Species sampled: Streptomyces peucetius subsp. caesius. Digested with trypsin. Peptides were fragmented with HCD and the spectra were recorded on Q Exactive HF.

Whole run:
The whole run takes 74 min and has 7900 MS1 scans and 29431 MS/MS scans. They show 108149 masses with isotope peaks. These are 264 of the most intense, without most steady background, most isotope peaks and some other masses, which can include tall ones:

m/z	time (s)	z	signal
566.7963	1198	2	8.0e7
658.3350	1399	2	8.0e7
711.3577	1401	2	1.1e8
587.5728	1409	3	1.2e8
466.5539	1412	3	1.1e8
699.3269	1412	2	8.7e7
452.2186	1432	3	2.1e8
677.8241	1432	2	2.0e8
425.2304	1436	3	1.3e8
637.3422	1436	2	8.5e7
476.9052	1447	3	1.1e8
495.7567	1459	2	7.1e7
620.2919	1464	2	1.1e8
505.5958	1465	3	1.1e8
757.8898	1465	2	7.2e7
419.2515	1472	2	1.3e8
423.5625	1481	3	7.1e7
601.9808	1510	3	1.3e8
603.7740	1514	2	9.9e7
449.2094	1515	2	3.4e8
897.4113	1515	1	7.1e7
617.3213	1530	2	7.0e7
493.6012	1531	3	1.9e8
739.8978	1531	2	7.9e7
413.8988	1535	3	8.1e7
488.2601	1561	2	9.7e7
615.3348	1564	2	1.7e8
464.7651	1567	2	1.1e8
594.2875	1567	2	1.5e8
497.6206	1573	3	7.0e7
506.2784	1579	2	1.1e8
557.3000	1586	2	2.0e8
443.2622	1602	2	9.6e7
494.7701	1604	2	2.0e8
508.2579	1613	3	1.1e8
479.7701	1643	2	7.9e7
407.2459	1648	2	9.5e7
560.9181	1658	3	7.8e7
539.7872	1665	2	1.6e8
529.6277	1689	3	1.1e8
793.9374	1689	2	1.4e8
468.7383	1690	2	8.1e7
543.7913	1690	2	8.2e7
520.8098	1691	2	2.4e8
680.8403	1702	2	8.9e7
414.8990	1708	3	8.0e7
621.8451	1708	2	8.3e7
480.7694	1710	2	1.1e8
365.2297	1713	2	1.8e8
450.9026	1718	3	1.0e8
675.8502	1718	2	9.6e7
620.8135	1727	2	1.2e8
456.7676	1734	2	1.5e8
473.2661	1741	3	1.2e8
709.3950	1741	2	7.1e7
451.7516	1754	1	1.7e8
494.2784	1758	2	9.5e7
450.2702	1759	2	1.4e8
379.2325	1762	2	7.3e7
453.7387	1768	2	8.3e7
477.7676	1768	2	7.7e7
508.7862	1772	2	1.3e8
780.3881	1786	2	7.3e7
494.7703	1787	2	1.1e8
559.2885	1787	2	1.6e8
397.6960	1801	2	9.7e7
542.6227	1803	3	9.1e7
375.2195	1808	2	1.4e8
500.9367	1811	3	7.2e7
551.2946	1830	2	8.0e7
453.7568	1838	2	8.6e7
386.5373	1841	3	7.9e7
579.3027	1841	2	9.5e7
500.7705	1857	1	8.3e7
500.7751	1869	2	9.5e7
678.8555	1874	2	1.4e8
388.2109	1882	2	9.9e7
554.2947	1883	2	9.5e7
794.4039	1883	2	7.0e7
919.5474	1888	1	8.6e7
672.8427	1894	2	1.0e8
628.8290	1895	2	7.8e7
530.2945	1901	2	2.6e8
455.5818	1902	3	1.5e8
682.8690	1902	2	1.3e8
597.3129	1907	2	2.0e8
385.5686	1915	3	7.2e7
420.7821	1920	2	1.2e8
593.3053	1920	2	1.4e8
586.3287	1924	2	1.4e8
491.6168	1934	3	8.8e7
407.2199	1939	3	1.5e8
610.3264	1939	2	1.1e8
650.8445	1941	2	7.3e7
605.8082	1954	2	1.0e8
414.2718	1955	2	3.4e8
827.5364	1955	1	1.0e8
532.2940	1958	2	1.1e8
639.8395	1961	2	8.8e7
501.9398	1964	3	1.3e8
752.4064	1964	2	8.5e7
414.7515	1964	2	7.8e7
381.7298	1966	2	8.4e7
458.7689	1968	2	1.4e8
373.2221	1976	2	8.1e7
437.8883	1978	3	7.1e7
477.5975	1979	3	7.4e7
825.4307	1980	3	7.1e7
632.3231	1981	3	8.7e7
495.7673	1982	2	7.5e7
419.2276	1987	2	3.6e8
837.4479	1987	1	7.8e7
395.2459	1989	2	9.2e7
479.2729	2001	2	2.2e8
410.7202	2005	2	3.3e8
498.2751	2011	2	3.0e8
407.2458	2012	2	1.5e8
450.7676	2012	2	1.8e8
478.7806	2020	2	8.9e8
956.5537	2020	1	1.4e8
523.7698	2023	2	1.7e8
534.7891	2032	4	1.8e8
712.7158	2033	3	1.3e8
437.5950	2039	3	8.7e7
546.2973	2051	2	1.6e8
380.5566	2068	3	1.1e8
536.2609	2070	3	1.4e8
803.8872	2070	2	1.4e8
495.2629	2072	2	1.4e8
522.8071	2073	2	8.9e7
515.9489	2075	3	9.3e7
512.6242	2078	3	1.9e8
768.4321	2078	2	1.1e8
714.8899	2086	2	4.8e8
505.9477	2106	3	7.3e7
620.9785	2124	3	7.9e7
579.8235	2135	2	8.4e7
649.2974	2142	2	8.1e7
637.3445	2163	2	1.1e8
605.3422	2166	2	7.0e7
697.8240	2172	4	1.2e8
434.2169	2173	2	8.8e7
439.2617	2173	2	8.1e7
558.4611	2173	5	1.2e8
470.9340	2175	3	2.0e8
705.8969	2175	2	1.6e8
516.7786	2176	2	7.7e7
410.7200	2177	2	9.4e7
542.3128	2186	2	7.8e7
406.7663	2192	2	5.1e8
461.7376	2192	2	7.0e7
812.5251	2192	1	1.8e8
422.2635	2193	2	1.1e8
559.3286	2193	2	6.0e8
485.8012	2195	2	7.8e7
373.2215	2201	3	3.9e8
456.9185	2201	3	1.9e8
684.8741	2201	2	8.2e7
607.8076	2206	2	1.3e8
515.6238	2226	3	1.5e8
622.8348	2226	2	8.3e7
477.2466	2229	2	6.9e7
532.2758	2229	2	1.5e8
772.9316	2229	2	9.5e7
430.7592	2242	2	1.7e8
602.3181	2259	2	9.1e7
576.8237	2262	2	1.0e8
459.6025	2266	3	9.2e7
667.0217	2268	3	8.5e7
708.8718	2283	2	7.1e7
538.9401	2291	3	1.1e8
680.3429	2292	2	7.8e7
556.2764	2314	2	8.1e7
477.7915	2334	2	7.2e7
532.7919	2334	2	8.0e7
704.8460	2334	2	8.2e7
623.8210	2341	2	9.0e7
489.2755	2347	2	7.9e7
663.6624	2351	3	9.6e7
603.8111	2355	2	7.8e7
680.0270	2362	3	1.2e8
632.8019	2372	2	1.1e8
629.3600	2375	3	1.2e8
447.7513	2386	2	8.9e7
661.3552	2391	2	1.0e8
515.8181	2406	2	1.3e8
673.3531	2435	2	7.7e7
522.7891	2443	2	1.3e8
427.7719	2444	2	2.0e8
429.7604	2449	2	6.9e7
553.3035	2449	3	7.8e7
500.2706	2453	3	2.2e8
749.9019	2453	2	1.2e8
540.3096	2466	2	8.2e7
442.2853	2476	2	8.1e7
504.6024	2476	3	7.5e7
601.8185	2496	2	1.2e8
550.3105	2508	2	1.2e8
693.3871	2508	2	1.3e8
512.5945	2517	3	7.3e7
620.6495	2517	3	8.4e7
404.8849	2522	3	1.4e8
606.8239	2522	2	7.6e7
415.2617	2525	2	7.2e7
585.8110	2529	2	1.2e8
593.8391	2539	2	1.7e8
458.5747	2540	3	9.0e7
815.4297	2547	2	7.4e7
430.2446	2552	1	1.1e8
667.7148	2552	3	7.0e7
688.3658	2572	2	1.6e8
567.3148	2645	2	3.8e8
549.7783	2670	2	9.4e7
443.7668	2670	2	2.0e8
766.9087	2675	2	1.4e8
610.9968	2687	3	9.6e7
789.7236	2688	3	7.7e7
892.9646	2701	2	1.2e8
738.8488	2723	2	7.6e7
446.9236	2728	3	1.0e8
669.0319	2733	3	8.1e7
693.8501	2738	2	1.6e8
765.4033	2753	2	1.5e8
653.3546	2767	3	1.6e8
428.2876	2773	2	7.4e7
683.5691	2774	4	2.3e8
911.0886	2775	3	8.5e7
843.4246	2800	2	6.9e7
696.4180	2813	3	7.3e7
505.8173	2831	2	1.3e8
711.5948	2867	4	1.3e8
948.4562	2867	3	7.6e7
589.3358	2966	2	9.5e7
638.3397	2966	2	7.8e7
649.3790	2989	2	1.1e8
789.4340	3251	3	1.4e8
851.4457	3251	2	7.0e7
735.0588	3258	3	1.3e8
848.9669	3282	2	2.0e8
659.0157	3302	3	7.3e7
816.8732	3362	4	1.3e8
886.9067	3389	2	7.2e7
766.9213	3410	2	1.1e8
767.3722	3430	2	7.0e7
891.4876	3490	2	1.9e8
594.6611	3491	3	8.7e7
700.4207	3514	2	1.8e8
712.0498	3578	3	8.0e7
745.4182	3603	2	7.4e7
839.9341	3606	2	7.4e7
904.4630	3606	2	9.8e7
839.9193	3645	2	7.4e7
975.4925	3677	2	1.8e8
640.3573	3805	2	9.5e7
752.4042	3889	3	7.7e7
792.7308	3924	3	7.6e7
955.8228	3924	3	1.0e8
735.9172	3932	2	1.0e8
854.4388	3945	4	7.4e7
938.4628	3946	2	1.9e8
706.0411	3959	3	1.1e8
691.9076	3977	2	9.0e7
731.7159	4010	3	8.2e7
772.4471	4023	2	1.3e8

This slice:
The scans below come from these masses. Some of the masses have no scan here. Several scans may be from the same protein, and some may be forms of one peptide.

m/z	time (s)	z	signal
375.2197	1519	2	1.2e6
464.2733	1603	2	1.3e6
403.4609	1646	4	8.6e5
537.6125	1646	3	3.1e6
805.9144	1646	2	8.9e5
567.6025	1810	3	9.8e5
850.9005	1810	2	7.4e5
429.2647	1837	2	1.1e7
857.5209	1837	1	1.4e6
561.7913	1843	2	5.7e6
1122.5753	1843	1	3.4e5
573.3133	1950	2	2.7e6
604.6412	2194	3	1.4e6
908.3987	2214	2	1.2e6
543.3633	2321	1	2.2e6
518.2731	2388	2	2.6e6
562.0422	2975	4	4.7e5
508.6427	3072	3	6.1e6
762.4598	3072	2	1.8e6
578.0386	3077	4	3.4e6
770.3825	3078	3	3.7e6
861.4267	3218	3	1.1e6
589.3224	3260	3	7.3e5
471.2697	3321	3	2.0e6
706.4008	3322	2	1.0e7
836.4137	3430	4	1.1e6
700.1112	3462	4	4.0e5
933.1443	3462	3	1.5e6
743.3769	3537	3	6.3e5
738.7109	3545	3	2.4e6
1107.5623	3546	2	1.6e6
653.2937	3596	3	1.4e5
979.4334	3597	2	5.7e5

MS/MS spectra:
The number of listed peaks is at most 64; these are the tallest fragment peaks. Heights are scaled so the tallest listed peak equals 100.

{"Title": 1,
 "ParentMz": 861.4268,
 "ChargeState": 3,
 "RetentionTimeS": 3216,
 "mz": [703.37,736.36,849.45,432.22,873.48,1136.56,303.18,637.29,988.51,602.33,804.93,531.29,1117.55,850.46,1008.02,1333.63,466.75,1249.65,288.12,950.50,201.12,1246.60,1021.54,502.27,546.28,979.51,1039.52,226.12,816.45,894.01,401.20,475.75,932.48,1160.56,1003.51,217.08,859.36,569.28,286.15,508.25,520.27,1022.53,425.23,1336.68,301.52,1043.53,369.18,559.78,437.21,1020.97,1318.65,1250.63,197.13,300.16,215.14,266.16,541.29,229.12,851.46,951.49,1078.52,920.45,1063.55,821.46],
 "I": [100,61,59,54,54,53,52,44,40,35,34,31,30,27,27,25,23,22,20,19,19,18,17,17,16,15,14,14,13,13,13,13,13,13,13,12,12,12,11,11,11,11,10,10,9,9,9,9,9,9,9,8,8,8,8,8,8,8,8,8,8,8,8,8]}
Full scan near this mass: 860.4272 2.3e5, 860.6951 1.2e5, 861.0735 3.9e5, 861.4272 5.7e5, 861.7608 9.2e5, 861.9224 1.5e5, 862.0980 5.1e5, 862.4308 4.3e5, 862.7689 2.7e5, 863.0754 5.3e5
Assigned peaks: y2 +QR at 303.18, y3 +E at 432.22, y4 +V at 531.29, y5 +A at 602.33, y6 +T at 703.37, y7 +I at 816.45, y8 +G at 873.48, y9 +D at 988.51, y10 +E at 1117.55, y11 +E at 1246.60, y12 +S at 1333.63, b4 at 437.21, b5 +A at 508.25, b6 +E at 637.29, b7 +V at 736.36, b8 +L at 849.45, b8^2+ at 425.23, b9 +T at 950.50, b9^2+ at 475.75, b10 +A at 1021.54, b11 +D at 1136.56, b12 +L at 1249.65, b13 +S at 1336.68, y2-NH3 at 286.15, b9-H2O at 932.48, b9-H2O^2+ at 466.75, b10-H2O at 1003.51, b10-H2O^2+ at 502.27, b11-H2O^2+ at 559.78, b13-H2O at 1318.65, a8 at 821.46, internal-LT-H2O at 197.13, internal-LS at 201.12, internal-LT at 215.14, internal-SE at 217.08, internal-EV at 229.12, internal-TAD at 288.12, internal-GIE at 300.16, internal-LTAD at 401.20
Hits:
1) HGIEAEVLTADLSEEDGITAVEQR 99%

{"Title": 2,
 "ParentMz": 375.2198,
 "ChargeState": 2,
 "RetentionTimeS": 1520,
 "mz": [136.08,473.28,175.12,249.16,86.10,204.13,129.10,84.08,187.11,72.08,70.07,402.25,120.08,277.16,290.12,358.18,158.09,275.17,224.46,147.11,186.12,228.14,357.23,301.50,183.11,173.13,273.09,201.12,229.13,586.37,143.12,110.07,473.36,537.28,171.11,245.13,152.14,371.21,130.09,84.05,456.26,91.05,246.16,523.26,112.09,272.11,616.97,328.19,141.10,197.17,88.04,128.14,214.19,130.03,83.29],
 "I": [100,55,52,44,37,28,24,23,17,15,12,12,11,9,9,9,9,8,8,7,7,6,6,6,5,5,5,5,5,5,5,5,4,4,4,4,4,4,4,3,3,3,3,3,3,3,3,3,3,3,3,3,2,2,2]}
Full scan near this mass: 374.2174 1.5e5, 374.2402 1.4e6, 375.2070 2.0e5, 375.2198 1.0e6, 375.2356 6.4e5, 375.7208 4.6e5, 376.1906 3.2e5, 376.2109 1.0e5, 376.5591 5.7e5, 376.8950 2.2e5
Assigned peaks: y1 +R at 175.12, y2 +A at 246.16, y4 +GV at 402.25, y5 +A at 473.28, y6 +L at 586.37, b2 +YL at 277.16, y1-NH3 at 158.09, y2-NH3 at 229.13, y3-NH3 at 328.19, y5-NH3 at 456.26, a2 at 249.16, internal-VA-CO at 143.12, internal-VA at 171.11, internal-AGV at 228.14, imm. V at 72.08, imm. L/I at 86.10, imm. R-NH3 at 112.09, imm. Y at 136.08
Hits:
1) YLAGVAR 98%
Source protein: Lipid II isoglutaminyl synthase (glutamine-hydrolyzing) subunit MurT (murT, A0ABY6I485)

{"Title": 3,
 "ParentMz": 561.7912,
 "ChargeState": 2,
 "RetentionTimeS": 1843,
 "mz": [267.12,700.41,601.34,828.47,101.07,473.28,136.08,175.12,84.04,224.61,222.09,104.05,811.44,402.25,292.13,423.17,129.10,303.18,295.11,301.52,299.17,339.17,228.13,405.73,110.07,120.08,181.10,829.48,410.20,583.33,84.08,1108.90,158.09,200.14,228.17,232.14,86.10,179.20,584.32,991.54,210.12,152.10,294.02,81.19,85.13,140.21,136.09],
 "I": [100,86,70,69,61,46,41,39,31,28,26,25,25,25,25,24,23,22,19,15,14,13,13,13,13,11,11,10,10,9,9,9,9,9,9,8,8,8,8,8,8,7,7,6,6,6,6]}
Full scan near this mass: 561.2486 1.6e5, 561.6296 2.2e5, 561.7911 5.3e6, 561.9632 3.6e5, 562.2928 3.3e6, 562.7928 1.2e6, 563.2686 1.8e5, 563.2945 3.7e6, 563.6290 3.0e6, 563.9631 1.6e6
Assigned peaks: y1 +R at 175.12, y2 +G at 232.14, y3 +A at 303.18, y4 +V at 402.25, y5 +A at 473.28, y6 +Q at 601.34, y7 +V at 700.41, y8 +Q at 828.47, y9 +Y at 991.54, b2 +MY at 295.11, b3 +Q at 423.17, y1-NH3 at 158.09, y6-NH3 at 584.32, y8-NH3 at 811.44, a2 at 267.12, internal-QV-CO at 200.14, internal-QV at 228.13, internal-YQ at 292.13, internal-VQA at 299.17, imm. Q-NH3 at 84.04, imm. Q at 101.07, imm. M at 104.05, imm. Y at 136.08
Hits:
1) MYQVQAVAGR 99%
Source protein: Lipid II isoglutaminyl synthase (glutamine-hydrolyzing) subunit MurT (murT, A0ABY6I485)

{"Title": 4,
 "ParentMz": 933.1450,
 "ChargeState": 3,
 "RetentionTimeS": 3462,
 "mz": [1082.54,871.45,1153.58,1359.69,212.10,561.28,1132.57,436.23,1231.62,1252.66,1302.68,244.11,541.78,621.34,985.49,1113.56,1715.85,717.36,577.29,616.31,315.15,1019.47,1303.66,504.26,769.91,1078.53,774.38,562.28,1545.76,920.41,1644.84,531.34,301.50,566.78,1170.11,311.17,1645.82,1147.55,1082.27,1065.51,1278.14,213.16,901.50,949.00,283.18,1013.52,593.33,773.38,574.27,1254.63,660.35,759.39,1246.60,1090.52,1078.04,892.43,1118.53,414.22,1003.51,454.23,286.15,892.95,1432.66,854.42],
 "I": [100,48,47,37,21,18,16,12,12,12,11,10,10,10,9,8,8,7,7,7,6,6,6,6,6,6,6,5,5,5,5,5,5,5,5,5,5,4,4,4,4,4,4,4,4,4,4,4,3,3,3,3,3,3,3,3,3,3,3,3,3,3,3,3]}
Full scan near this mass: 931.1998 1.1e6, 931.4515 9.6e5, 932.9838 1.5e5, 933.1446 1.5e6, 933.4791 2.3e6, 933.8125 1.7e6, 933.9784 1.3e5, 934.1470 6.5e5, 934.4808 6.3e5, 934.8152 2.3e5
Assigned peaks: y4 at 504.26, y5 +G at 561.28, y6 +V at 660.35, y7 +G at 717.36, y8 +G at 774.38, y9 +P at 871.45, y9^2+ at 436.23, y10 +N at 985.49, y11 +P at 1082.54, y11^2+ at 541.78, y12 +A at 1153.58, y12^2+ at 577.29, y13 +V at 1252.66, b2 +IV at 213.16, b6 at 621.34, b6^2+ at 311.17, b10 at 1003.51, b11 +E at 1132.57, b11^2+ at 566.78, b12 +V at 1231.62, b12^2+ at 616.31, b13 +A at 1302.68, b14 +G at 1359.69, b15 +W at 1545.76, b15^2+ at 773.38, b16 +V at 1644.84, b17 +A at 1715.85, y9-NH3 at 854.42, y11-NH3 at 1065.51, b27-NH3^2+ at 1303.66, internal-PN at 212.10, internal-GW at 244.11, internal-WV at 286.15, internal-AGW at 315.15
Hits:
1) IVGDVHPDVAEVAGWVAPNPGGVGPMTR 99%
Source protein: Bifunctional protein FolD (folD, A0ABY6IAA0)

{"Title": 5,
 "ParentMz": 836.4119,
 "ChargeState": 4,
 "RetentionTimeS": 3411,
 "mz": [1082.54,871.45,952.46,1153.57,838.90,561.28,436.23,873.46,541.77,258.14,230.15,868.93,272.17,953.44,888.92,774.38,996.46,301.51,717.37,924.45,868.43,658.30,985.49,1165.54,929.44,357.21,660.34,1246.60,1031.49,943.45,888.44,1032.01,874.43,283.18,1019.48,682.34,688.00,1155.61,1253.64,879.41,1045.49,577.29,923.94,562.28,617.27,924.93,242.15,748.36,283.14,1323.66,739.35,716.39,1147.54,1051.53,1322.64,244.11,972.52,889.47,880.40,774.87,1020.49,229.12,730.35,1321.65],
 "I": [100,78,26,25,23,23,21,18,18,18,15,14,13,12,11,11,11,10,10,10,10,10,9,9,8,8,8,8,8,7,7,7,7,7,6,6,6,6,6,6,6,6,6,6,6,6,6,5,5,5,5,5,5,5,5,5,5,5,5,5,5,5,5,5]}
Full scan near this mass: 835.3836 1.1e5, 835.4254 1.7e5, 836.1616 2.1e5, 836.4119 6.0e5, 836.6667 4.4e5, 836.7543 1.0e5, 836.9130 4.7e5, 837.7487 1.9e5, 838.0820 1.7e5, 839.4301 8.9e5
Assigned peaks: y5 at 561.28, y6 +V at 660.34, y7 +G at 717.37, y8 +G at 774.38, y9 +P at 871.45, y9^2+ at 436.23, y10 +N at 985.49, y11 +P at 1082.54, y11^2+ at 541.77, y12 +A at 1153.57, y12^2+ at 577.29, y15^2+ +GWV at 748.36, b6 at 658.30, b9 +VGD at 929.44, b11 +VH at 1165.54, b16^2+ at 838.90, b17^2+ +V at 888.44, b18^2+ +A at 923.94, b19^2+ +G at 952.46, b20^2+ +W at 1045.49, b21^3+ +V at 730.35, y21-NH3^2+ at 1032.01, b11-H2O at 1147.54, b17-H2O^2+ at 879.41, b19-H2O^2+ at 943.45, internal-EV at 229.12, internal-GW at 244.11, internal-APN at 283.14, b18^2+ isotope at 924.45
Hits:
1) DEDGKIVGDVHPDVAEVAGWVAPNPGGVGPMTR as its M+1 isotope 99%
Source protein: Bifunctional protein FolD (folD, A0ABY6IAA0)

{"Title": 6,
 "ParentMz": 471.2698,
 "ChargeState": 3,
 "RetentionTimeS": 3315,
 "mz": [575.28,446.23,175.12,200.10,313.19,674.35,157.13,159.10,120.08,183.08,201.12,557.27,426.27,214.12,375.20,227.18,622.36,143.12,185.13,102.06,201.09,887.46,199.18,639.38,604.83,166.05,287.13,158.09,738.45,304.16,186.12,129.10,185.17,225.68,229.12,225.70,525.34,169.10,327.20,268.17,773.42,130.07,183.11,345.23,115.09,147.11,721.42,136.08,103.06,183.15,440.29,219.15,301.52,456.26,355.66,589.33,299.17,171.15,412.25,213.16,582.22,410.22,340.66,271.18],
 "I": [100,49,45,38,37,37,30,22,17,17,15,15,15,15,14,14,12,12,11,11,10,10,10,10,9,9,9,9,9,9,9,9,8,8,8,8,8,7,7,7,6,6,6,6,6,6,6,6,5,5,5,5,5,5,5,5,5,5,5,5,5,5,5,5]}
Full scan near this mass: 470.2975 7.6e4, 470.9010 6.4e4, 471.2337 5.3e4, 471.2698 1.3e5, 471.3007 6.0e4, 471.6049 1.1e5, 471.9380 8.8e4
Assigned peaks: y1 +R at 175.12, y2 +E at 304.16, y3 +A at 375.20, y4 +A at 446.23, y5 +E at 575.28, y6 +V at 674.35, y7 +V at 773.42, y8 +N at 887.46, b2 +AQ at 200.10, b3 +L at 313.19, b4 +L at 426.27, b5 +V at 525.34, b6 +N at 639.38, b7 +V at 738.45, y1-NH3 at 158.09, y2-NH3 at 287.13, y5-H2O at 557.27, b2-NH3 at 183.08, b6-NH3 at 622.36, b7-NH3 at 721.42, internal-LV-CO at 185.17, internal-VN-CO at 186.12, internal-LL-CO at 199.18, internal-EA at 201.09, internal-VE-CO at 201.12, internal-LV at 213.16, internal-VN at 214.12, internal-LL at 227.18, internal-VE at 229.12, internal-LVN at 327.20, internal-VNVV at 412.25, internal-LLVN at 440.29, imm. E at 102.06
Hits:
1) AQLLVNVVEAAER 99%
Source protein: Bifunctional protein FolD (folD, A0ABY6IAA0)

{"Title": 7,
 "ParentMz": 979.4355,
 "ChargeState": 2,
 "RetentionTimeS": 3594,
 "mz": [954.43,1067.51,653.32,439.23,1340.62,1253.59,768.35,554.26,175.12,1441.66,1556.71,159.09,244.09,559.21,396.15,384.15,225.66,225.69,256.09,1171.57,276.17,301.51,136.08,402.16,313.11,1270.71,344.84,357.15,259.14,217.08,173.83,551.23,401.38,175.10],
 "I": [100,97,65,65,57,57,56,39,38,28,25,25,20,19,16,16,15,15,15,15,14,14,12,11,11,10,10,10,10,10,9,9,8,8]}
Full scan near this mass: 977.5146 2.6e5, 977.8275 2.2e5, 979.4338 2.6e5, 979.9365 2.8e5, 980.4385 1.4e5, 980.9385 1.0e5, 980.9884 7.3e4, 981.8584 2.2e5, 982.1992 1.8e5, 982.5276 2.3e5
Assigned peaks: y1 +R at 175.12, y2 +T at 276.17, y3 +Y at 439.23, y4 +D at 554.26, y5 +V at 653.32, y6 +D at 768.35, y7 +W at 954.43, y8 +L at 1067.51, y9 +W at 1253.59, y10 +S at 1340.62, y11 +T at 1441.66, y12 +D at 1556.71, b3 +GAD at 244.09, b5 +GT at 402.16, y2-NH3 at 259.14, b5-H2O at 384.15, internal-TD at 217.08, imm. Y at 136.08, imm. W at 159.09
Hits:
1) GADGTDTSWLWDVDYTR 99%
Source protein: Lipid II isoglutaminyl synthase (glutamine-hydrolyzing) subunit MurT (murT, A0ABY6I485)

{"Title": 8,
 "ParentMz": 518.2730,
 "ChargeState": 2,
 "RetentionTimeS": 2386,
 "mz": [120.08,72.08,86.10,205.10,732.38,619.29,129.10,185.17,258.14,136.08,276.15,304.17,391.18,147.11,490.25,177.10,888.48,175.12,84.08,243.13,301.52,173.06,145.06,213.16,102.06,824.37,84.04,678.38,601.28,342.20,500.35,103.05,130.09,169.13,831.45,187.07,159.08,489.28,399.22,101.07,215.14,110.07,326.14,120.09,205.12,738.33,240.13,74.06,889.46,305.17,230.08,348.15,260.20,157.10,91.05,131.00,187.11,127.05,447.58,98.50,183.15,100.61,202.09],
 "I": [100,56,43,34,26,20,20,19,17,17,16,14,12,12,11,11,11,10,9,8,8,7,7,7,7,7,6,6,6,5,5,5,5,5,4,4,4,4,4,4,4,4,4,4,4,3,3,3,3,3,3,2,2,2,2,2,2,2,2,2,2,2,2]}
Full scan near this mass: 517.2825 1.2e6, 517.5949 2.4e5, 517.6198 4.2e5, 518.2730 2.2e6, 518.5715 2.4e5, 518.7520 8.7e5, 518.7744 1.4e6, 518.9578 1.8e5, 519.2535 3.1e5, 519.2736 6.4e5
Assigned peaks: y1 +K at 147.11, y2 +E at 276.15, y3 +D at 391.18, y4 +V at 490.25, y5 +E at 619.29, y6 +I at 732.38, y7 +V at 831.45, y8 +G at 888.48, b2 +FG at 205.10, b3 +V at 304.17, y1-H2O at 129.10, y1-NH3 at 130.09, y2-H2O at 258.14, y5-H2O at 601.28, a2 at 177.10, internal-GV at 157.10, internal-VI-CO at 185.17, internal-VI at 213.16, internal-IE-CO at 215.14, internal-IE at 243.13, internal-VIE at 342.20, internal-GVIE at 399.22, imm. V at 72.08, imm. E-H2O at 84.04, imm. K-NH3 at 84.08, imm. L/I at 86.10, imm. E at 102.06, imm. F at 120.08
Hits:
1) FGVIEVDEK 99%
Source protein: Lipid II isoglutaminyl synthase (glutamine-hydrolyzing) subunit MurT (murT, A0ABY6I485)

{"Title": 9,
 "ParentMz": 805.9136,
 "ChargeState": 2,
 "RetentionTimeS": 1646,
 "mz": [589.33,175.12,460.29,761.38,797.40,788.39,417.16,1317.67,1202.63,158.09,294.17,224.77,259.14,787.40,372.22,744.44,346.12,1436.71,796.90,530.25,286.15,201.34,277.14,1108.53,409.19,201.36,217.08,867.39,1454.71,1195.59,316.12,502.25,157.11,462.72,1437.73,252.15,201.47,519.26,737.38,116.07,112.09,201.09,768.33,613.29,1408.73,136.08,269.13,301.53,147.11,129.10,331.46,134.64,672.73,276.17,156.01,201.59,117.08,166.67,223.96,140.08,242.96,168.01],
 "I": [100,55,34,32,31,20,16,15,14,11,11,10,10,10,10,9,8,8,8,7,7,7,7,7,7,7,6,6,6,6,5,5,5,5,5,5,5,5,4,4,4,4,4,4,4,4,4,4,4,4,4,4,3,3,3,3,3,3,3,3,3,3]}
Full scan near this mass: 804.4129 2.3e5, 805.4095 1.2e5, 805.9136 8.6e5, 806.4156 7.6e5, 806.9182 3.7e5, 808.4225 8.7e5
Assigned peaks: y1 +R at 175.12, y7 at 744.44, y11 at 1202.63, y12 +D at 1317.67, y13^2+ +R at 737.38, b2 +HR at 294.17, b3 +D at 409.19, b6 +C[Carbamidomethyl]AQ at 768.33, b7 +V at 867.39, b8^2+ +G at 462.72, b9^2+ +I at 519.26, b10 +A at 1108.53, b13 +SIQ at 1436.71, y1-H2O at 157.11, y1-NH3 at 158.09, y2-NH3 at 286.15, b2-NH3 at 277.14, p-H2O^2+ at 796.90, p-NH3^2+ at 797.40, imm. R-NH3 at 112.09
Hits:
1) HRDC[Carbamidomethyl]AQVGIASIQR 99%
Source protein: Bifunctional protein FolD (folD, A0ABY6IAA0)

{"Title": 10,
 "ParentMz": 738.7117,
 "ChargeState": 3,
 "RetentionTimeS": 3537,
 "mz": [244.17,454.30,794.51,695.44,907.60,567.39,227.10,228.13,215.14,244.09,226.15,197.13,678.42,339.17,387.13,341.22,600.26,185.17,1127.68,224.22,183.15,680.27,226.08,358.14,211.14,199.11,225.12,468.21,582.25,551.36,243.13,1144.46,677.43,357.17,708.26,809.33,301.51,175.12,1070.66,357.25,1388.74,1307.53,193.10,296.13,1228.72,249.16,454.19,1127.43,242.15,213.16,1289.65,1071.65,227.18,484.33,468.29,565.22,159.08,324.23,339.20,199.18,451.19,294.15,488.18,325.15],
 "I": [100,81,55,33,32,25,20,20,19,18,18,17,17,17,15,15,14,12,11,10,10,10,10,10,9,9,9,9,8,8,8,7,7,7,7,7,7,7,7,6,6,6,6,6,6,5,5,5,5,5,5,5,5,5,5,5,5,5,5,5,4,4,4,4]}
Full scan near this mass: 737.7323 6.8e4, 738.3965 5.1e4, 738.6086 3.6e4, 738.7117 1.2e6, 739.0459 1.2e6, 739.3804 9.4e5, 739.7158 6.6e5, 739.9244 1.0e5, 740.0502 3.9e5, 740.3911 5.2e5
Assigned peaks: y2 +PK at 244.17, y3 +L at 357.25, y4 +P at 454.30, y5 +L at 567.39, y6 +Q at 695.44, y7 +V at 794.51, y8 +I at 907.60, y9 +Y at 1070.66, y10 +G at 1127.68, y11 +T at 1228.72, y12 +C[Carbamidomethyl] at 1388.74, b2 +EL at 243.13, b3 +N at 357.17, b5 +EN at 600.26, b10 at 1144.46, b11 +Y at 1307.53, y2-H2O at 226.15, y6-NH3 at 678.42, b2-H2O at 225.12, b3-H2O at 339.17, b4-H2O at 468.21, b5-H2O at 582.25, b7-NH3 at 809.33, b10-NH3 at 1127.43, a2 at 215.14, internal-TG at 159.08, internal-LP-CO at 183.15, internal-IV-CO at 185.17, internal-PE-CO at 199.11, internal-LP at 211.14, internal-IV at 213.16, internal-NE-H2O at 226.08, internal-PE at 227.10, internal-LN at 228.13, internal-QL at 242.15, internal-NE at 244.09, internal-LPL at 324.23, internal-QLP at 339.20, internal-IVQ at 341.22, internal-NEN at 358.14, internal-PEC[Carbamidomethyl] at 387.13, internal-PEC[Carbamidomethyl]T at 488.18, internal-PEC[Carbamidomethyl]TGY at 708.26
Hits:
1) ELNENPEC[Carbamidomethyl]TGYIVQLPLPK 99%
Source protein: Bifunctional protein FolD (folD, A0ABY6IAA0)

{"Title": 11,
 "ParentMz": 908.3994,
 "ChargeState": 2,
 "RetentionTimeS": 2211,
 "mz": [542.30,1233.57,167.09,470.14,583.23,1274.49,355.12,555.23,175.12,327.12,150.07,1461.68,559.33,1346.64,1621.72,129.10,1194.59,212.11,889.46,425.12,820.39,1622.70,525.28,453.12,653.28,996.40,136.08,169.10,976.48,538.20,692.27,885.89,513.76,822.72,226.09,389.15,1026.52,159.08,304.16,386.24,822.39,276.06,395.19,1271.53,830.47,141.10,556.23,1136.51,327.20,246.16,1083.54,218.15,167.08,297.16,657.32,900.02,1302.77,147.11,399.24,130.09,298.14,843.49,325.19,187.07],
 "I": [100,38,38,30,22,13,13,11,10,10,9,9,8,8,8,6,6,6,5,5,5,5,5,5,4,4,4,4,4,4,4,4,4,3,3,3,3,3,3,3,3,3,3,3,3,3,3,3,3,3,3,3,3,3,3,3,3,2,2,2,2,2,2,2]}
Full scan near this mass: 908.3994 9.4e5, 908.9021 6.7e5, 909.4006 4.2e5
Assigned peaks: no assignments
Hits: no peptide assigned

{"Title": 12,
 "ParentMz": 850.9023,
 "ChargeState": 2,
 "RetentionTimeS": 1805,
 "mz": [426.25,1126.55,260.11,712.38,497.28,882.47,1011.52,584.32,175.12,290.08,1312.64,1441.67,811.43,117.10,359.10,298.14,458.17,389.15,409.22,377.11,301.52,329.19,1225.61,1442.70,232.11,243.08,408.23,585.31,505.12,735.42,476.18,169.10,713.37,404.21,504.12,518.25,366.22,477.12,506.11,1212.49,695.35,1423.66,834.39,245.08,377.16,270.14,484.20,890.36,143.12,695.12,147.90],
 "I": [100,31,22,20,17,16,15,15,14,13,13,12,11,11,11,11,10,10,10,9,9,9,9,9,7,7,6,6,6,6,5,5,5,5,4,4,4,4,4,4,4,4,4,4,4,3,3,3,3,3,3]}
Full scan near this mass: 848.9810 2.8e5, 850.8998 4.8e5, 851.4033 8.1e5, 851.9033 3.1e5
Assigned peaks: y1 +R at 175.12, y3 +PG at 329.19, y4 +P at 426.25, y5 +A at 497.28, y6 +S at 584.32, y7 +Q at 712.38, y8 +V at 811.43, y9 +A at 882.47, y10 +E at 1011.52, y11 +D at 1126.55, y12 +V at 1225.61, y13 +S at 1312.64, y14 +E at 1441.67, b2 +VC[Carbamidomethyl] at 260.11, b3 +E at 389.15, b4 +S at 476.18, b8 at 890.36, y4-H2O at 408.23, y4-NH3 at 409.22, y7-NH3 at 695.35, y14-H2O at 1423.66, b4-H2O at 458.17, a2 at 232.11, internal-AP at 169.10, internal-DE at 245.08, internal-C[Carbamidomethyl]E at 290.08, internal-C[Carbamidomethyl]ES-H2O at 359.10, internal-C[Carbamidomethyl]ES at 377.11
Hits:
1) VC[Carbamidomethyl]ESVDEAVQSAPPGR 99%
Source protein: Lipid II isoglutaminyl synthase (glutamine-hydrolyzing) subunit MurT (murT, A0ABY6I485)

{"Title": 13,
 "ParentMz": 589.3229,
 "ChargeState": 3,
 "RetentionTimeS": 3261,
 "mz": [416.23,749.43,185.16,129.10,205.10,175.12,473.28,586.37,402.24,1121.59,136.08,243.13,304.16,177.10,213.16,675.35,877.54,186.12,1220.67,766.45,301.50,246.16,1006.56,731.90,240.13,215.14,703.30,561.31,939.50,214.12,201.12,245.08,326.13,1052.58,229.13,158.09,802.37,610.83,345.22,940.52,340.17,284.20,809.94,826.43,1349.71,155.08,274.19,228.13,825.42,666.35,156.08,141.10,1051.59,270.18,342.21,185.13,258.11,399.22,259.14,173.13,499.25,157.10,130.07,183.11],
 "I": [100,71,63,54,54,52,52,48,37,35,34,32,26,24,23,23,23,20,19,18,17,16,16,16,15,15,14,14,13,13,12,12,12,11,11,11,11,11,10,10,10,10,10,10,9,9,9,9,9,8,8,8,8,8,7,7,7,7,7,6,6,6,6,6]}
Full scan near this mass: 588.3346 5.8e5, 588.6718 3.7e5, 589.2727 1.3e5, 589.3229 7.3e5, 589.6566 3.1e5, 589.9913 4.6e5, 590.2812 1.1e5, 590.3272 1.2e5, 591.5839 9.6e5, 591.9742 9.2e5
Against scan 8, this peptide measures about 730.42 Da heavier. Shared peaks include that scan's b2 and b3. Shifted by that mass: scan 8's y1 to 877.54 (y8 here), y2 to 1006.56 (y9 here), y3 to 1121.59 (y10 here), y4 to 1220.67 (y11 here), y5 to 1349.71 (y12 here).
Assigned peaks: y1 +R at 175.12, y2 +A at 246.16, y3 +V at 345.22, y4 +G at 402.24, y5 +A at 473.28, y6 +L at 586.37, y7 +Y at 749.43, y8 +K at 877.54, y9 +E at 1006.56, y10 +D at 1121.59, y10^2+ at 561.31, y11 +V at 1220.67, y11^2+ at 610.83, y12 +E at 1349.71, y12^2+ at 675.35, y13^2+ +I at 731.90, y15^2+ +GV at 809.94, b2 +FG at 205.10, b3 +V at 304.16, y1-NH3 at 158.09, y2-NH3 at 229.13, y12-H2O^2+ at 666.35, a2 at 177.10, internal-GV-CO at 129.10, internal-GV at 157.10, internal-LA at 185.13, internal-VI-CO at 185.16, internal-VI at 213.16, internal-IE-CO at 215.14, internal-AGV at 228.13, internal-IE at 243.13, internal-DE at 245.08, internal-GVI at 270.18, internal-GVIE at 399.22, imm. Y at 136.08
Hits:
1) FGVIEVDEKYLAGVAR 99%
Source protein: Lipid II isoglutaminyl synthase (glutamine-hydrolyzing) subunit MurT (murT, A0ABY6I485)

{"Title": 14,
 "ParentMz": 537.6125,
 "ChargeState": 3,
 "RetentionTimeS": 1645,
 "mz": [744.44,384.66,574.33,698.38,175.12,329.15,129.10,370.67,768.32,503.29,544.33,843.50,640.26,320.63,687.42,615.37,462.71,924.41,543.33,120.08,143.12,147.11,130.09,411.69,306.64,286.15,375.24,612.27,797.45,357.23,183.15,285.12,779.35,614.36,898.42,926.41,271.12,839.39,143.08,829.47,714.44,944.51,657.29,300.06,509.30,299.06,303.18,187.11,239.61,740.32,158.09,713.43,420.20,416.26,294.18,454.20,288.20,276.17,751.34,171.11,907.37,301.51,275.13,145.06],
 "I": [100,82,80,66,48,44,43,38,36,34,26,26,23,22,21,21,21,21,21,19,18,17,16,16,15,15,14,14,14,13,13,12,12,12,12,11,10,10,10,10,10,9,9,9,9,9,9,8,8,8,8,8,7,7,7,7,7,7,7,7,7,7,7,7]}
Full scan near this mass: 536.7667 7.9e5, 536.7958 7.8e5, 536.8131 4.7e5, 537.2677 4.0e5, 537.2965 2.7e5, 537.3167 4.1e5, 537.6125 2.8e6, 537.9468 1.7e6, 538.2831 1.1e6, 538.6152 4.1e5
Same neutral mass as scan 9, at another charge and at about the same time. Shared peaks include scan 9's b6, b8^2+, y1 and y7.
Assigned peaks: y1 +R at 175.12, y2 +Q at 303.18, y3 +I at 416.26, y4 +S at 503.29, y5 +A at 574.33, y6 +I at 687.42, y7 +G at 744.44, y8 +V at 843.50, b4^2+ at 285.12, b5 +A at 640.26, b5^2+ at 320.63, b6 +Q at 768.32, b6^2+ at 384.66, b8 +VG at 924.41, b8^2+ at 462.71, y1-NH3 at 158.09, y2-NH3 at 286.15, b8-NH3^2+ at 454.20, a5 at 612.27, a6 at 740.32, internal-GI-CO at 143.12, internal-GI at 171.11
Hits:
1) HRDC[Carbamidomethyl]AQVGIASIQR 99%
Source protein: Bifunctional protein FolD (folD, A0ABY6IAA0)

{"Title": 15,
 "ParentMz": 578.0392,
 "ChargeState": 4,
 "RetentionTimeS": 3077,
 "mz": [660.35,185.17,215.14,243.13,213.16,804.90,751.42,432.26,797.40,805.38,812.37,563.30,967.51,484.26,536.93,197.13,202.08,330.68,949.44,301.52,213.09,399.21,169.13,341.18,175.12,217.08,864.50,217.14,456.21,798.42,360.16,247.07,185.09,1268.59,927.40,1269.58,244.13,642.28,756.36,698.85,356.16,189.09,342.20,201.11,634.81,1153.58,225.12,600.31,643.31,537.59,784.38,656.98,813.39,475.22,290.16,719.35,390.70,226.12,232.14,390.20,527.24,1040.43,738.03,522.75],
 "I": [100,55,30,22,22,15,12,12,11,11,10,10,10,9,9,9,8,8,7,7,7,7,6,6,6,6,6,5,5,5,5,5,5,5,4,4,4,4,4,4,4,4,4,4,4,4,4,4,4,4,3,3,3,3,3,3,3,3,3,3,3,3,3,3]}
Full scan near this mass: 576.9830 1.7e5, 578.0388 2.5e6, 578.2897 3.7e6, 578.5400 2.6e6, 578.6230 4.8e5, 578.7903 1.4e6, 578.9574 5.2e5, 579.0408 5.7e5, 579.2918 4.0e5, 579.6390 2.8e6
Assigned peaks: y1 +R at 175.12, y2 +G at 232.14, y4 +SL at 432.26, y5 +M at 563.30, y6 +P at 660.35, y6^2+ at 330.68, y7 +H at 797.40, y7^2+ at 399.21, y9 +GL at 967.51, y9^2+ at 484.26, y11 +AD at 1153.58, y12 +D at 1268.59, y12^2+ at 634.81, y13^2+ +K at 698.85, y14^2+ +D at 756.36, y15^2+ +P at 804.90, y15^3+ at 536.93, b2 +VL at 213.16, b3 +E at 342.20, y7-H2O^2+ at 390.20, a2 at 185.17, internal-DP-CO at 185.09, internal-DP at 213.09, internal-LE-CO at 215.14, internal-LE-H2O at 225.12, internal-LE at 243.13, internal-MD at 247.07, internal-PDK at 341.18, internal-LMD at 360.16, internal-DPDK at 456.21, internal-PDKDA at 527.24, internal-PDKDAD at 642.28
Hits:
1) VLELMDPDKDADGLHPMSLGR 99%
Source protein: Bifunctional protein FolD (folD, A0ABY6IAA0)

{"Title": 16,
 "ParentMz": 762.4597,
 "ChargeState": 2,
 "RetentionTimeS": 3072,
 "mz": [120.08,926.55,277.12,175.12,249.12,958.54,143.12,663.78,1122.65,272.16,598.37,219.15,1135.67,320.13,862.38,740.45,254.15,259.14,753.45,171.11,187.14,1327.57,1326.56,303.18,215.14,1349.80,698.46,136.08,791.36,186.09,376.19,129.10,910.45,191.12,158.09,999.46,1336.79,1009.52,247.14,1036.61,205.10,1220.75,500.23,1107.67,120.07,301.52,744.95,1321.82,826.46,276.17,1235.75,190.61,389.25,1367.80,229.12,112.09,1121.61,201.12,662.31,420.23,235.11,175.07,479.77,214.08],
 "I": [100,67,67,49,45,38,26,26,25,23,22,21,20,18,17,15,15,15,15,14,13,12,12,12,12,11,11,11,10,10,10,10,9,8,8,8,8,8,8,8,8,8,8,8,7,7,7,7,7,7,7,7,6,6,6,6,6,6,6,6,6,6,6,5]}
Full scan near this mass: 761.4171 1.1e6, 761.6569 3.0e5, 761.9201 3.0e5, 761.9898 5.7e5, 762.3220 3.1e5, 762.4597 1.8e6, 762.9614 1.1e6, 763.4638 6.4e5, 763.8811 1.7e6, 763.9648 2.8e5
Assigned peaks: y1 +R at 175.12, y2 +T at 276.17, y3 +L at 389.25, y6 +PLV at 698.46, y8 +PM at 926.55, b2 +GI at 171.11, b3 +T at 272.16, b6 +IGR at 598.37, b8 +PM at 826.46, b10 +PL at 1036.61, b11 +V at 1135.67, b13 +LT at 1349.80, y1-NH3 at 158.09, y2-NH3 at 259.14, y10-NH3 at 1122.65, y12-NH3 at 1336.79, b3-H2O at 254.15, a2 at 143.12, a11 at 1107.67, p-H2O^2+ at 753.45, imm. R-NH3 at 112.09
Hits:
1) GITIGRPMPLVLTR 99%
Source protein: Bifunctional protein FolD (folD, A0ABY6IAA0)
Probable second peptide in the scan: FEVFGDFDPDDHAEETEQR (3+), giving b2 at 277.12, y2 at 303.18, b3 at 376.19, y5 at 662.31, y6 at 791.36, y11 at 1326.56

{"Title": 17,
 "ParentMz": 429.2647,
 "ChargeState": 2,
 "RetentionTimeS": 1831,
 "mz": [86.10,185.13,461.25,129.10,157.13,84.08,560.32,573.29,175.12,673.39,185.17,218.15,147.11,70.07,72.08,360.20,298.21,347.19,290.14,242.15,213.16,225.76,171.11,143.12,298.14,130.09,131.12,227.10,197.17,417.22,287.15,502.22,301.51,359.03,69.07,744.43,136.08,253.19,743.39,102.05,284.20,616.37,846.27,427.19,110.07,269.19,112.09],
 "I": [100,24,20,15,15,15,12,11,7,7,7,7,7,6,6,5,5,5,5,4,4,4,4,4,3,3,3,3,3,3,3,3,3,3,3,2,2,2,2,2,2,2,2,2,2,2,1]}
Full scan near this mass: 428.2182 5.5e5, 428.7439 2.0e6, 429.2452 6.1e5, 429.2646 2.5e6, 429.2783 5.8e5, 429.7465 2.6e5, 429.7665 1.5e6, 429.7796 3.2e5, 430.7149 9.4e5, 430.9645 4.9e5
Assigned peaks: y1 +R at 175.12, y4 +GGA at 360.20, y5 +T at 461.25, y6 +V at 560.32, y7 +L at 673.39, y8 +A at 744.43, b2 +IA at 185.13, b3 +L at 298.21, a2 at 157.13, internal-LV-CO at 185.17, internal-LV at 213.16, internal-ALV at 284.20, imm. V at 72.08, imm. L/I at 86.10, imm. R-NH3 at 112.09
Hits:
1) IALVTGGAR 99%

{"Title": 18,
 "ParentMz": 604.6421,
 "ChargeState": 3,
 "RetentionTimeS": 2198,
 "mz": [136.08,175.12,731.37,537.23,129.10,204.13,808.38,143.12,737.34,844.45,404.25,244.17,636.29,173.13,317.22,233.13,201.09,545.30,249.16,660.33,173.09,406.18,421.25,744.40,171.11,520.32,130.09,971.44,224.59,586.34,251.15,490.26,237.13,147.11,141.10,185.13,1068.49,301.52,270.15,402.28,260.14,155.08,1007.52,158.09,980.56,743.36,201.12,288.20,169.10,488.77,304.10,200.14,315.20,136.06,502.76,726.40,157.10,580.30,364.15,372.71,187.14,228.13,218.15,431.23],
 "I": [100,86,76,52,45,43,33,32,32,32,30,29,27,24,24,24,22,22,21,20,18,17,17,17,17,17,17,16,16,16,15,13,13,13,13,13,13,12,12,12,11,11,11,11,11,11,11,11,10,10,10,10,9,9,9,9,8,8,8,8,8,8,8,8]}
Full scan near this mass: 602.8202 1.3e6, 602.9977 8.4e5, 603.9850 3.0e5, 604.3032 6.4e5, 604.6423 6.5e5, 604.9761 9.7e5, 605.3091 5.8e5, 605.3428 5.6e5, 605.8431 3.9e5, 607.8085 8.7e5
Assigned peaks: y1 +R at 175.12, y3 +AC[Carbamidomethyl] at 406.18, y4 +M at 537.23, y5 +V at 636.29, y6 +T at 737.34, y7 +A at 808.38, y8 +Y at 971.44, y9 +P at 1068.49, b2 +AV at 171.11, b4 +IH at 421.25, b5 +V at 520.32, b7 +HS at 744.40, b7^2+ at 372.71, b9^2+ +PY at 502.76, y1-NH3 at 158.09, b7-H2O at 726.40, a2 at 143.12, imm. Y at 136.08
Hits:
1) AVIHVHSPYATVMAC[Carbamidomethyl]R 99%
Probable second peptide in the scan: EAYIADELQR (2+), giving b2 at 201.09, b3 at 364.15, y4 at 545.30, y5 at 660.33, y6 at 731.37, y7 at 844.45, y8 at 1007.52

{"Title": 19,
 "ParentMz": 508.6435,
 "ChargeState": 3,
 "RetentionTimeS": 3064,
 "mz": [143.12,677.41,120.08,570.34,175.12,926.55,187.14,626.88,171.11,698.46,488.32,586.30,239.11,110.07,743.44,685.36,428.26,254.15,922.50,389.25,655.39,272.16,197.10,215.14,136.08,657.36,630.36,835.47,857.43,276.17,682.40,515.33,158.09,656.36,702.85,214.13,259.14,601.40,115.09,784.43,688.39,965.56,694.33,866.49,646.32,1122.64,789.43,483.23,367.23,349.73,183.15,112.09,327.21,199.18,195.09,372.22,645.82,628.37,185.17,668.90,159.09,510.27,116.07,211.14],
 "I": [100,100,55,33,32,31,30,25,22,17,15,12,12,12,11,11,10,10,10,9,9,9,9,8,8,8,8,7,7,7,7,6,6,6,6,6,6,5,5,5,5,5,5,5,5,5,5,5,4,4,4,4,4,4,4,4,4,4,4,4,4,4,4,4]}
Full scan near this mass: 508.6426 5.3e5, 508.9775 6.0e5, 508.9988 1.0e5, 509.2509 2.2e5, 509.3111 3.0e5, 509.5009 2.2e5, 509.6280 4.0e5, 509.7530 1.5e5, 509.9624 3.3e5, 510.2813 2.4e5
Same neutral mass as scan 16, in a different charge state and at about the same time. Recurring here: that scan's b2, b3, y1, y2, y3, y6 and y8.
Assigned peaks: y1 +R at 175.12, y2 +T at 276.17, y3 +L at 389.25, y4 +V at 488.32, y5 +L at 601.40, y6 +P at 698.46, y6^2+ at 349.73, y8 +PM at 926.55, y10^2+ +GR at 570.34, y11^2+ +I at 626.88, y12^2+ +T at 677.41, b2 +GI at 171.11, b3 +T at 272.16, y1-NH3 at 158.09, y2-NH3 at 259.14, y3-NH3 at 372.22, y10-NH3 at 1122.64, y12-NH3^2+ at 668.90, b3-H2O at 254.15, b4-H2O at 367.23, a2 at 143.12, internal-PL-CO at 183.15, internal-IT-CO at 187.14, internal-PL at 211.14, internal-GR at 214.13, internal-IT at 215.14, internal-IGR at 327.21, internal-TIGR at 428.26, imm. R-NH3 at 112.09
Hits:
1) GITIGRPMPLVLTR 99%
Source protein: Bifunctional protein FolD (folD, A0ABY6IAA0)

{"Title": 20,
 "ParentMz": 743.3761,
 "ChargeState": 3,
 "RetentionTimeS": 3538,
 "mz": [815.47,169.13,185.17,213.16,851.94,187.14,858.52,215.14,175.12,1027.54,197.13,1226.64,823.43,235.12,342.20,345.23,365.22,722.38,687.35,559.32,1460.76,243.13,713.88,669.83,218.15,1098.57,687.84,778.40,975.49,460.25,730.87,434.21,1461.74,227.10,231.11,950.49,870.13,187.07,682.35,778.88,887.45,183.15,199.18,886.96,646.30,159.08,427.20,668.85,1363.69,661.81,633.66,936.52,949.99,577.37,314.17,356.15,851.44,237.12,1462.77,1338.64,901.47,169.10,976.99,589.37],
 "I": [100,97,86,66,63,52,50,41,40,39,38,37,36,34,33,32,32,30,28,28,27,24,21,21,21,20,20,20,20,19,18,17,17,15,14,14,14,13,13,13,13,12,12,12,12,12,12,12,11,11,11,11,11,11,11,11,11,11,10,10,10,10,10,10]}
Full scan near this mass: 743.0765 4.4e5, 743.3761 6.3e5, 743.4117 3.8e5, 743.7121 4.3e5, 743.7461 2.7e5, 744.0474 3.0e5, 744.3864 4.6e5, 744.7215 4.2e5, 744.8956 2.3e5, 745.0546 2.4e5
Assigned peaks: y2 +AK at 218.15, y3 +F at 365.22, y5 +LV at 577.37, y13^2+ at 713.88, y14^2+ +E at 778.40, y15^2+ +F at 851.94, y16^2+ +V at 901.47, y17^2+ +P at 949.99, y17^3+ at 633.66, b4 at 427.20, a2 at 231.11, y17^2+ isotope at 950.49
Hits:
1) [Gln->pyro-Glu]-QFAPVFEGASERHPDLVFAK 90%

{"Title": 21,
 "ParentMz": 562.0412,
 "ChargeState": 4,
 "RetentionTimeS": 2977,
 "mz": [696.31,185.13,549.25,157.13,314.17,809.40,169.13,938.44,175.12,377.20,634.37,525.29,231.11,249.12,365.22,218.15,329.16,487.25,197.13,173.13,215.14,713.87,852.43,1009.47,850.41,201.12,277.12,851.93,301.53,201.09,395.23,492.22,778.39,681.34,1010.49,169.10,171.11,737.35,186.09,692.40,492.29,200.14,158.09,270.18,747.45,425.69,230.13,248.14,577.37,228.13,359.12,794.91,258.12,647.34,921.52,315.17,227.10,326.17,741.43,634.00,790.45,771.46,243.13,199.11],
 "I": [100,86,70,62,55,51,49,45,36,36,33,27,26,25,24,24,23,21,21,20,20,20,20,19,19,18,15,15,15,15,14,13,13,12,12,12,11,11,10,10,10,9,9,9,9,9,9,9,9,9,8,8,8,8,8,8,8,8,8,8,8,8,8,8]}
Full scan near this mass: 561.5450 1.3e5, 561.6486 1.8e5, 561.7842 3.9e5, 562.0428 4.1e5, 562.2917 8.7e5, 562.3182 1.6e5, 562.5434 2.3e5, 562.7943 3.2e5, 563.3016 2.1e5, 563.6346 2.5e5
Relative to scan 20, this peptide measures about 17.03 Da heavier. Recurring here: scan 20's y2, y3, y5, y13^2+, y14^2+ and y15^2+.
Assigned peaks: y2 +AK at 218.15, y3 +F at 365.22, y5 +LV at 577.37, y6 +D at 692.40, y7^2+ +P at 395.23, y13^2+ at 713.87, y14^2+ +E at 778.39, y15^2+ +F at 851.93, y2-H2O at 200.14, y2-NH3 at 201.12, b2-H2O at 258.12, b3-H2O at 329.16, b5-H2O at 525.29, a2 at 248.14, y15^2+ isotope at 852.43
Hits:
1) QFAPVFEGASERHPDLVFAK 90%

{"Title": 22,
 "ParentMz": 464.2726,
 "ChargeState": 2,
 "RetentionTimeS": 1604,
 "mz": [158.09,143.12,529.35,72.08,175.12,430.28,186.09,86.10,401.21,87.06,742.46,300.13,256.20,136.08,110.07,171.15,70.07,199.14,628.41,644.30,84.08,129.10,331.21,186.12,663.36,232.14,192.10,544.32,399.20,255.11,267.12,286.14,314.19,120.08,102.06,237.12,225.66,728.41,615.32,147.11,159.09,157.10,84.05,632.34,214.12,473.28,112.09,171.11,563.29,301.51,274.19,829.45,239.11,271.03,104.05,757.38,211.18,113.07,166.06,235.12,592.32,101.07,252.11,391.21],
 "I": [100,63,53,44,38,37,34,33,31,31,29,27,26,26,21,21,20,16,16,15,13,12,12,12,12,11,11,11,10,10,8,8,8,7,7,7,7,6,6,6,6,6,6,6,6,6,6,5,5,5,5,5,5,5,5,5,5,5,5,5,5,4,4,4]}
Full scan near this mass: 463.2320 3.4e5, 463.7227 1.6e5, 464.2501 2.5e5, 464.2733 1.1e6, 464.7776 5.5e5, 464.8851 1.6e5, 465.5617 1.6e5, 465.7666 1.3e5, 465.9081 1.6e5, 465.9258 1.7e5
Assigned peaks: y1 +R at 175.12, y2 +G at 232.14, y3 +V at 331.21, y4 +V at 430.28, y5 +V at 529.35, y6 +V at 628.41, y7 +N at 742.46, b2 +[Carbamidomethyl]-GA at 186.09, b3 +N at 300.13, b4 +V at 399.20, y3-NH3 at 314.19, a1 at 87.06, a2 at 158.09, internal-VG-CO at 129.10, internal-VG at 157.10, internal-VV-CO at 171.15, internal-NV-CO at 186.12, internal-VV at 199.14, internal-NV at 214.12, imm. V at 72.08, imm. R-NH3 at 112.09, a2 isotope at 159.09
Hits:
1) [Carbamidomethyl]-GANVVVVGR 70%
Source protein: Bifunctional protein FolD (folD, A0ABY6IAA0), if the peptide is right

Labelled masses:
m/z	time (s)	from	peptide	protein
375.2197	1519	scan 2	YLAGVAR	murT
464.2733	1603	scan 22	[Carbamidomethyl]-GANVVVVGR (uncertain)	folD, if the peptide is right
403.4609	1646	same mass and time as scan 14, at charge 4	HRDC[Carbamidomethyl]AQVGIASIQR	folD
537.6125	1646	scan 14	HRDC[Carbamidomethyl]AQVGIASIQR	folD
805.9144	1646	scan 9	HRDC[Carbamidomethyl]AQVGIASIQR	folD
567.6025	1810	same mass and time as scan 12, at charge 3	VC[Carbamidomethyl]ESVDEAVQSAPPGR	murT
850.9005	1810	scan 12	VC[Carbamidomethyl]ESVDEAVQSAPPGR	murT
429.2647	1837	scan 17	IALVTGGAR	-
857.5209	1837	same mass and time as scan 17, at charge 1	IALVTGGAR	-
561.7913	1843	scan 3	MYQVQAVAGR	murT
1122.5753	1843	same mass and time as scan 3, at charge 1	MYQVQAVAGR	murT
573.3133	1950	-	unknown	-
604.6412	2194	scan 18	AVIHVHSPYATVMAC[Carbamidomethyl]R	-
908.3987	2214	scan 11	unknown	-
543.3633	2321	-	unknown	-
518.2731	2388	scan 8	FGVIEVDEK	murT
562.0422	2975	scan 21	QFAPVFEGASERHPDLVFAK	-
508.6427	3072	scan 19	GITIGRPMPLVLTR	folD
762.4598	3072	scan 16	GITIGRPMPLVLTR	folD
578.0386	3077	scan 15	VLELMDPDKDADGLHPMSLGR	folD
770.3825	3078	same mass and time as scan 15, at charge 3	VLELMDPDKDADGLHPMSLGR	folD
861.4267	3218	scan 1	HGIEAEVLTADLSEEDGITAVEQR	-
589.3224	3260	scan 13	FGVIEVDEKYLAGVAR	murT
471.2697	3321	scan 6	AQLLVNVVEAAER	folD
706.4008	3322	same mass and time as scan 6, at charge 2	AQLLVNVVEAAER	folD
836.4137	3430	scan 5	DEDGKIVGDVHPDVAEVAGWVAPNPGGVGPMTR as its M+1 isotope	folD
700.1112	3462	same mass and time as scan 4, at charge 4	IVGDVHPDVAEVAGWVAPNPGGVGPMTR	folD
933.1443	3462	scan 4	IVGDVHPDVAEVAGWVAPNPGGVGPMTR	folD
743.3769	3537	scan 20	[Gln->pyro-Glu]-QFAPVFEGASERHPDLVFAK	-
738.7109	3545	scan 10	ELNENPEC[Carbamidomethyl]TGYIVQLPLPK	folD
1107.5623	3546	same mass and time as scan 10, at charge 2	ELNENPEC[Carbamidomethyl]TGYIVQLPLPK	folD
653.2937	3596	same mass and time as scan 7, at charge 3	GADGTDTSWLWDVDYTR	murT
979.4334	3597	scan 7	GADGTDTSWLWDVDYTR	murT

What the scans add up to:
- Scans 2, 3, 7, 8, 12 and 13: 6 peptides of Lipid II isoglutaminyl synthase (glutamine-hydrolyzing) subunit MurT (murT, A0ABY6I485). These scans cover residues 110-125, 280-289, 333-349 and 378-393 of its 412 residues.
- Scans 4, 5, 6, 9, 10, 14, 15, 16 and 19: 7 peptides of Bifunctional protein FolD (folD, A0ABY6IAA0). These scans cover residues 54-67, 84-102, 109-129, 167-180 and 236-281 of its 289 residues. Scan 22 may belong here too.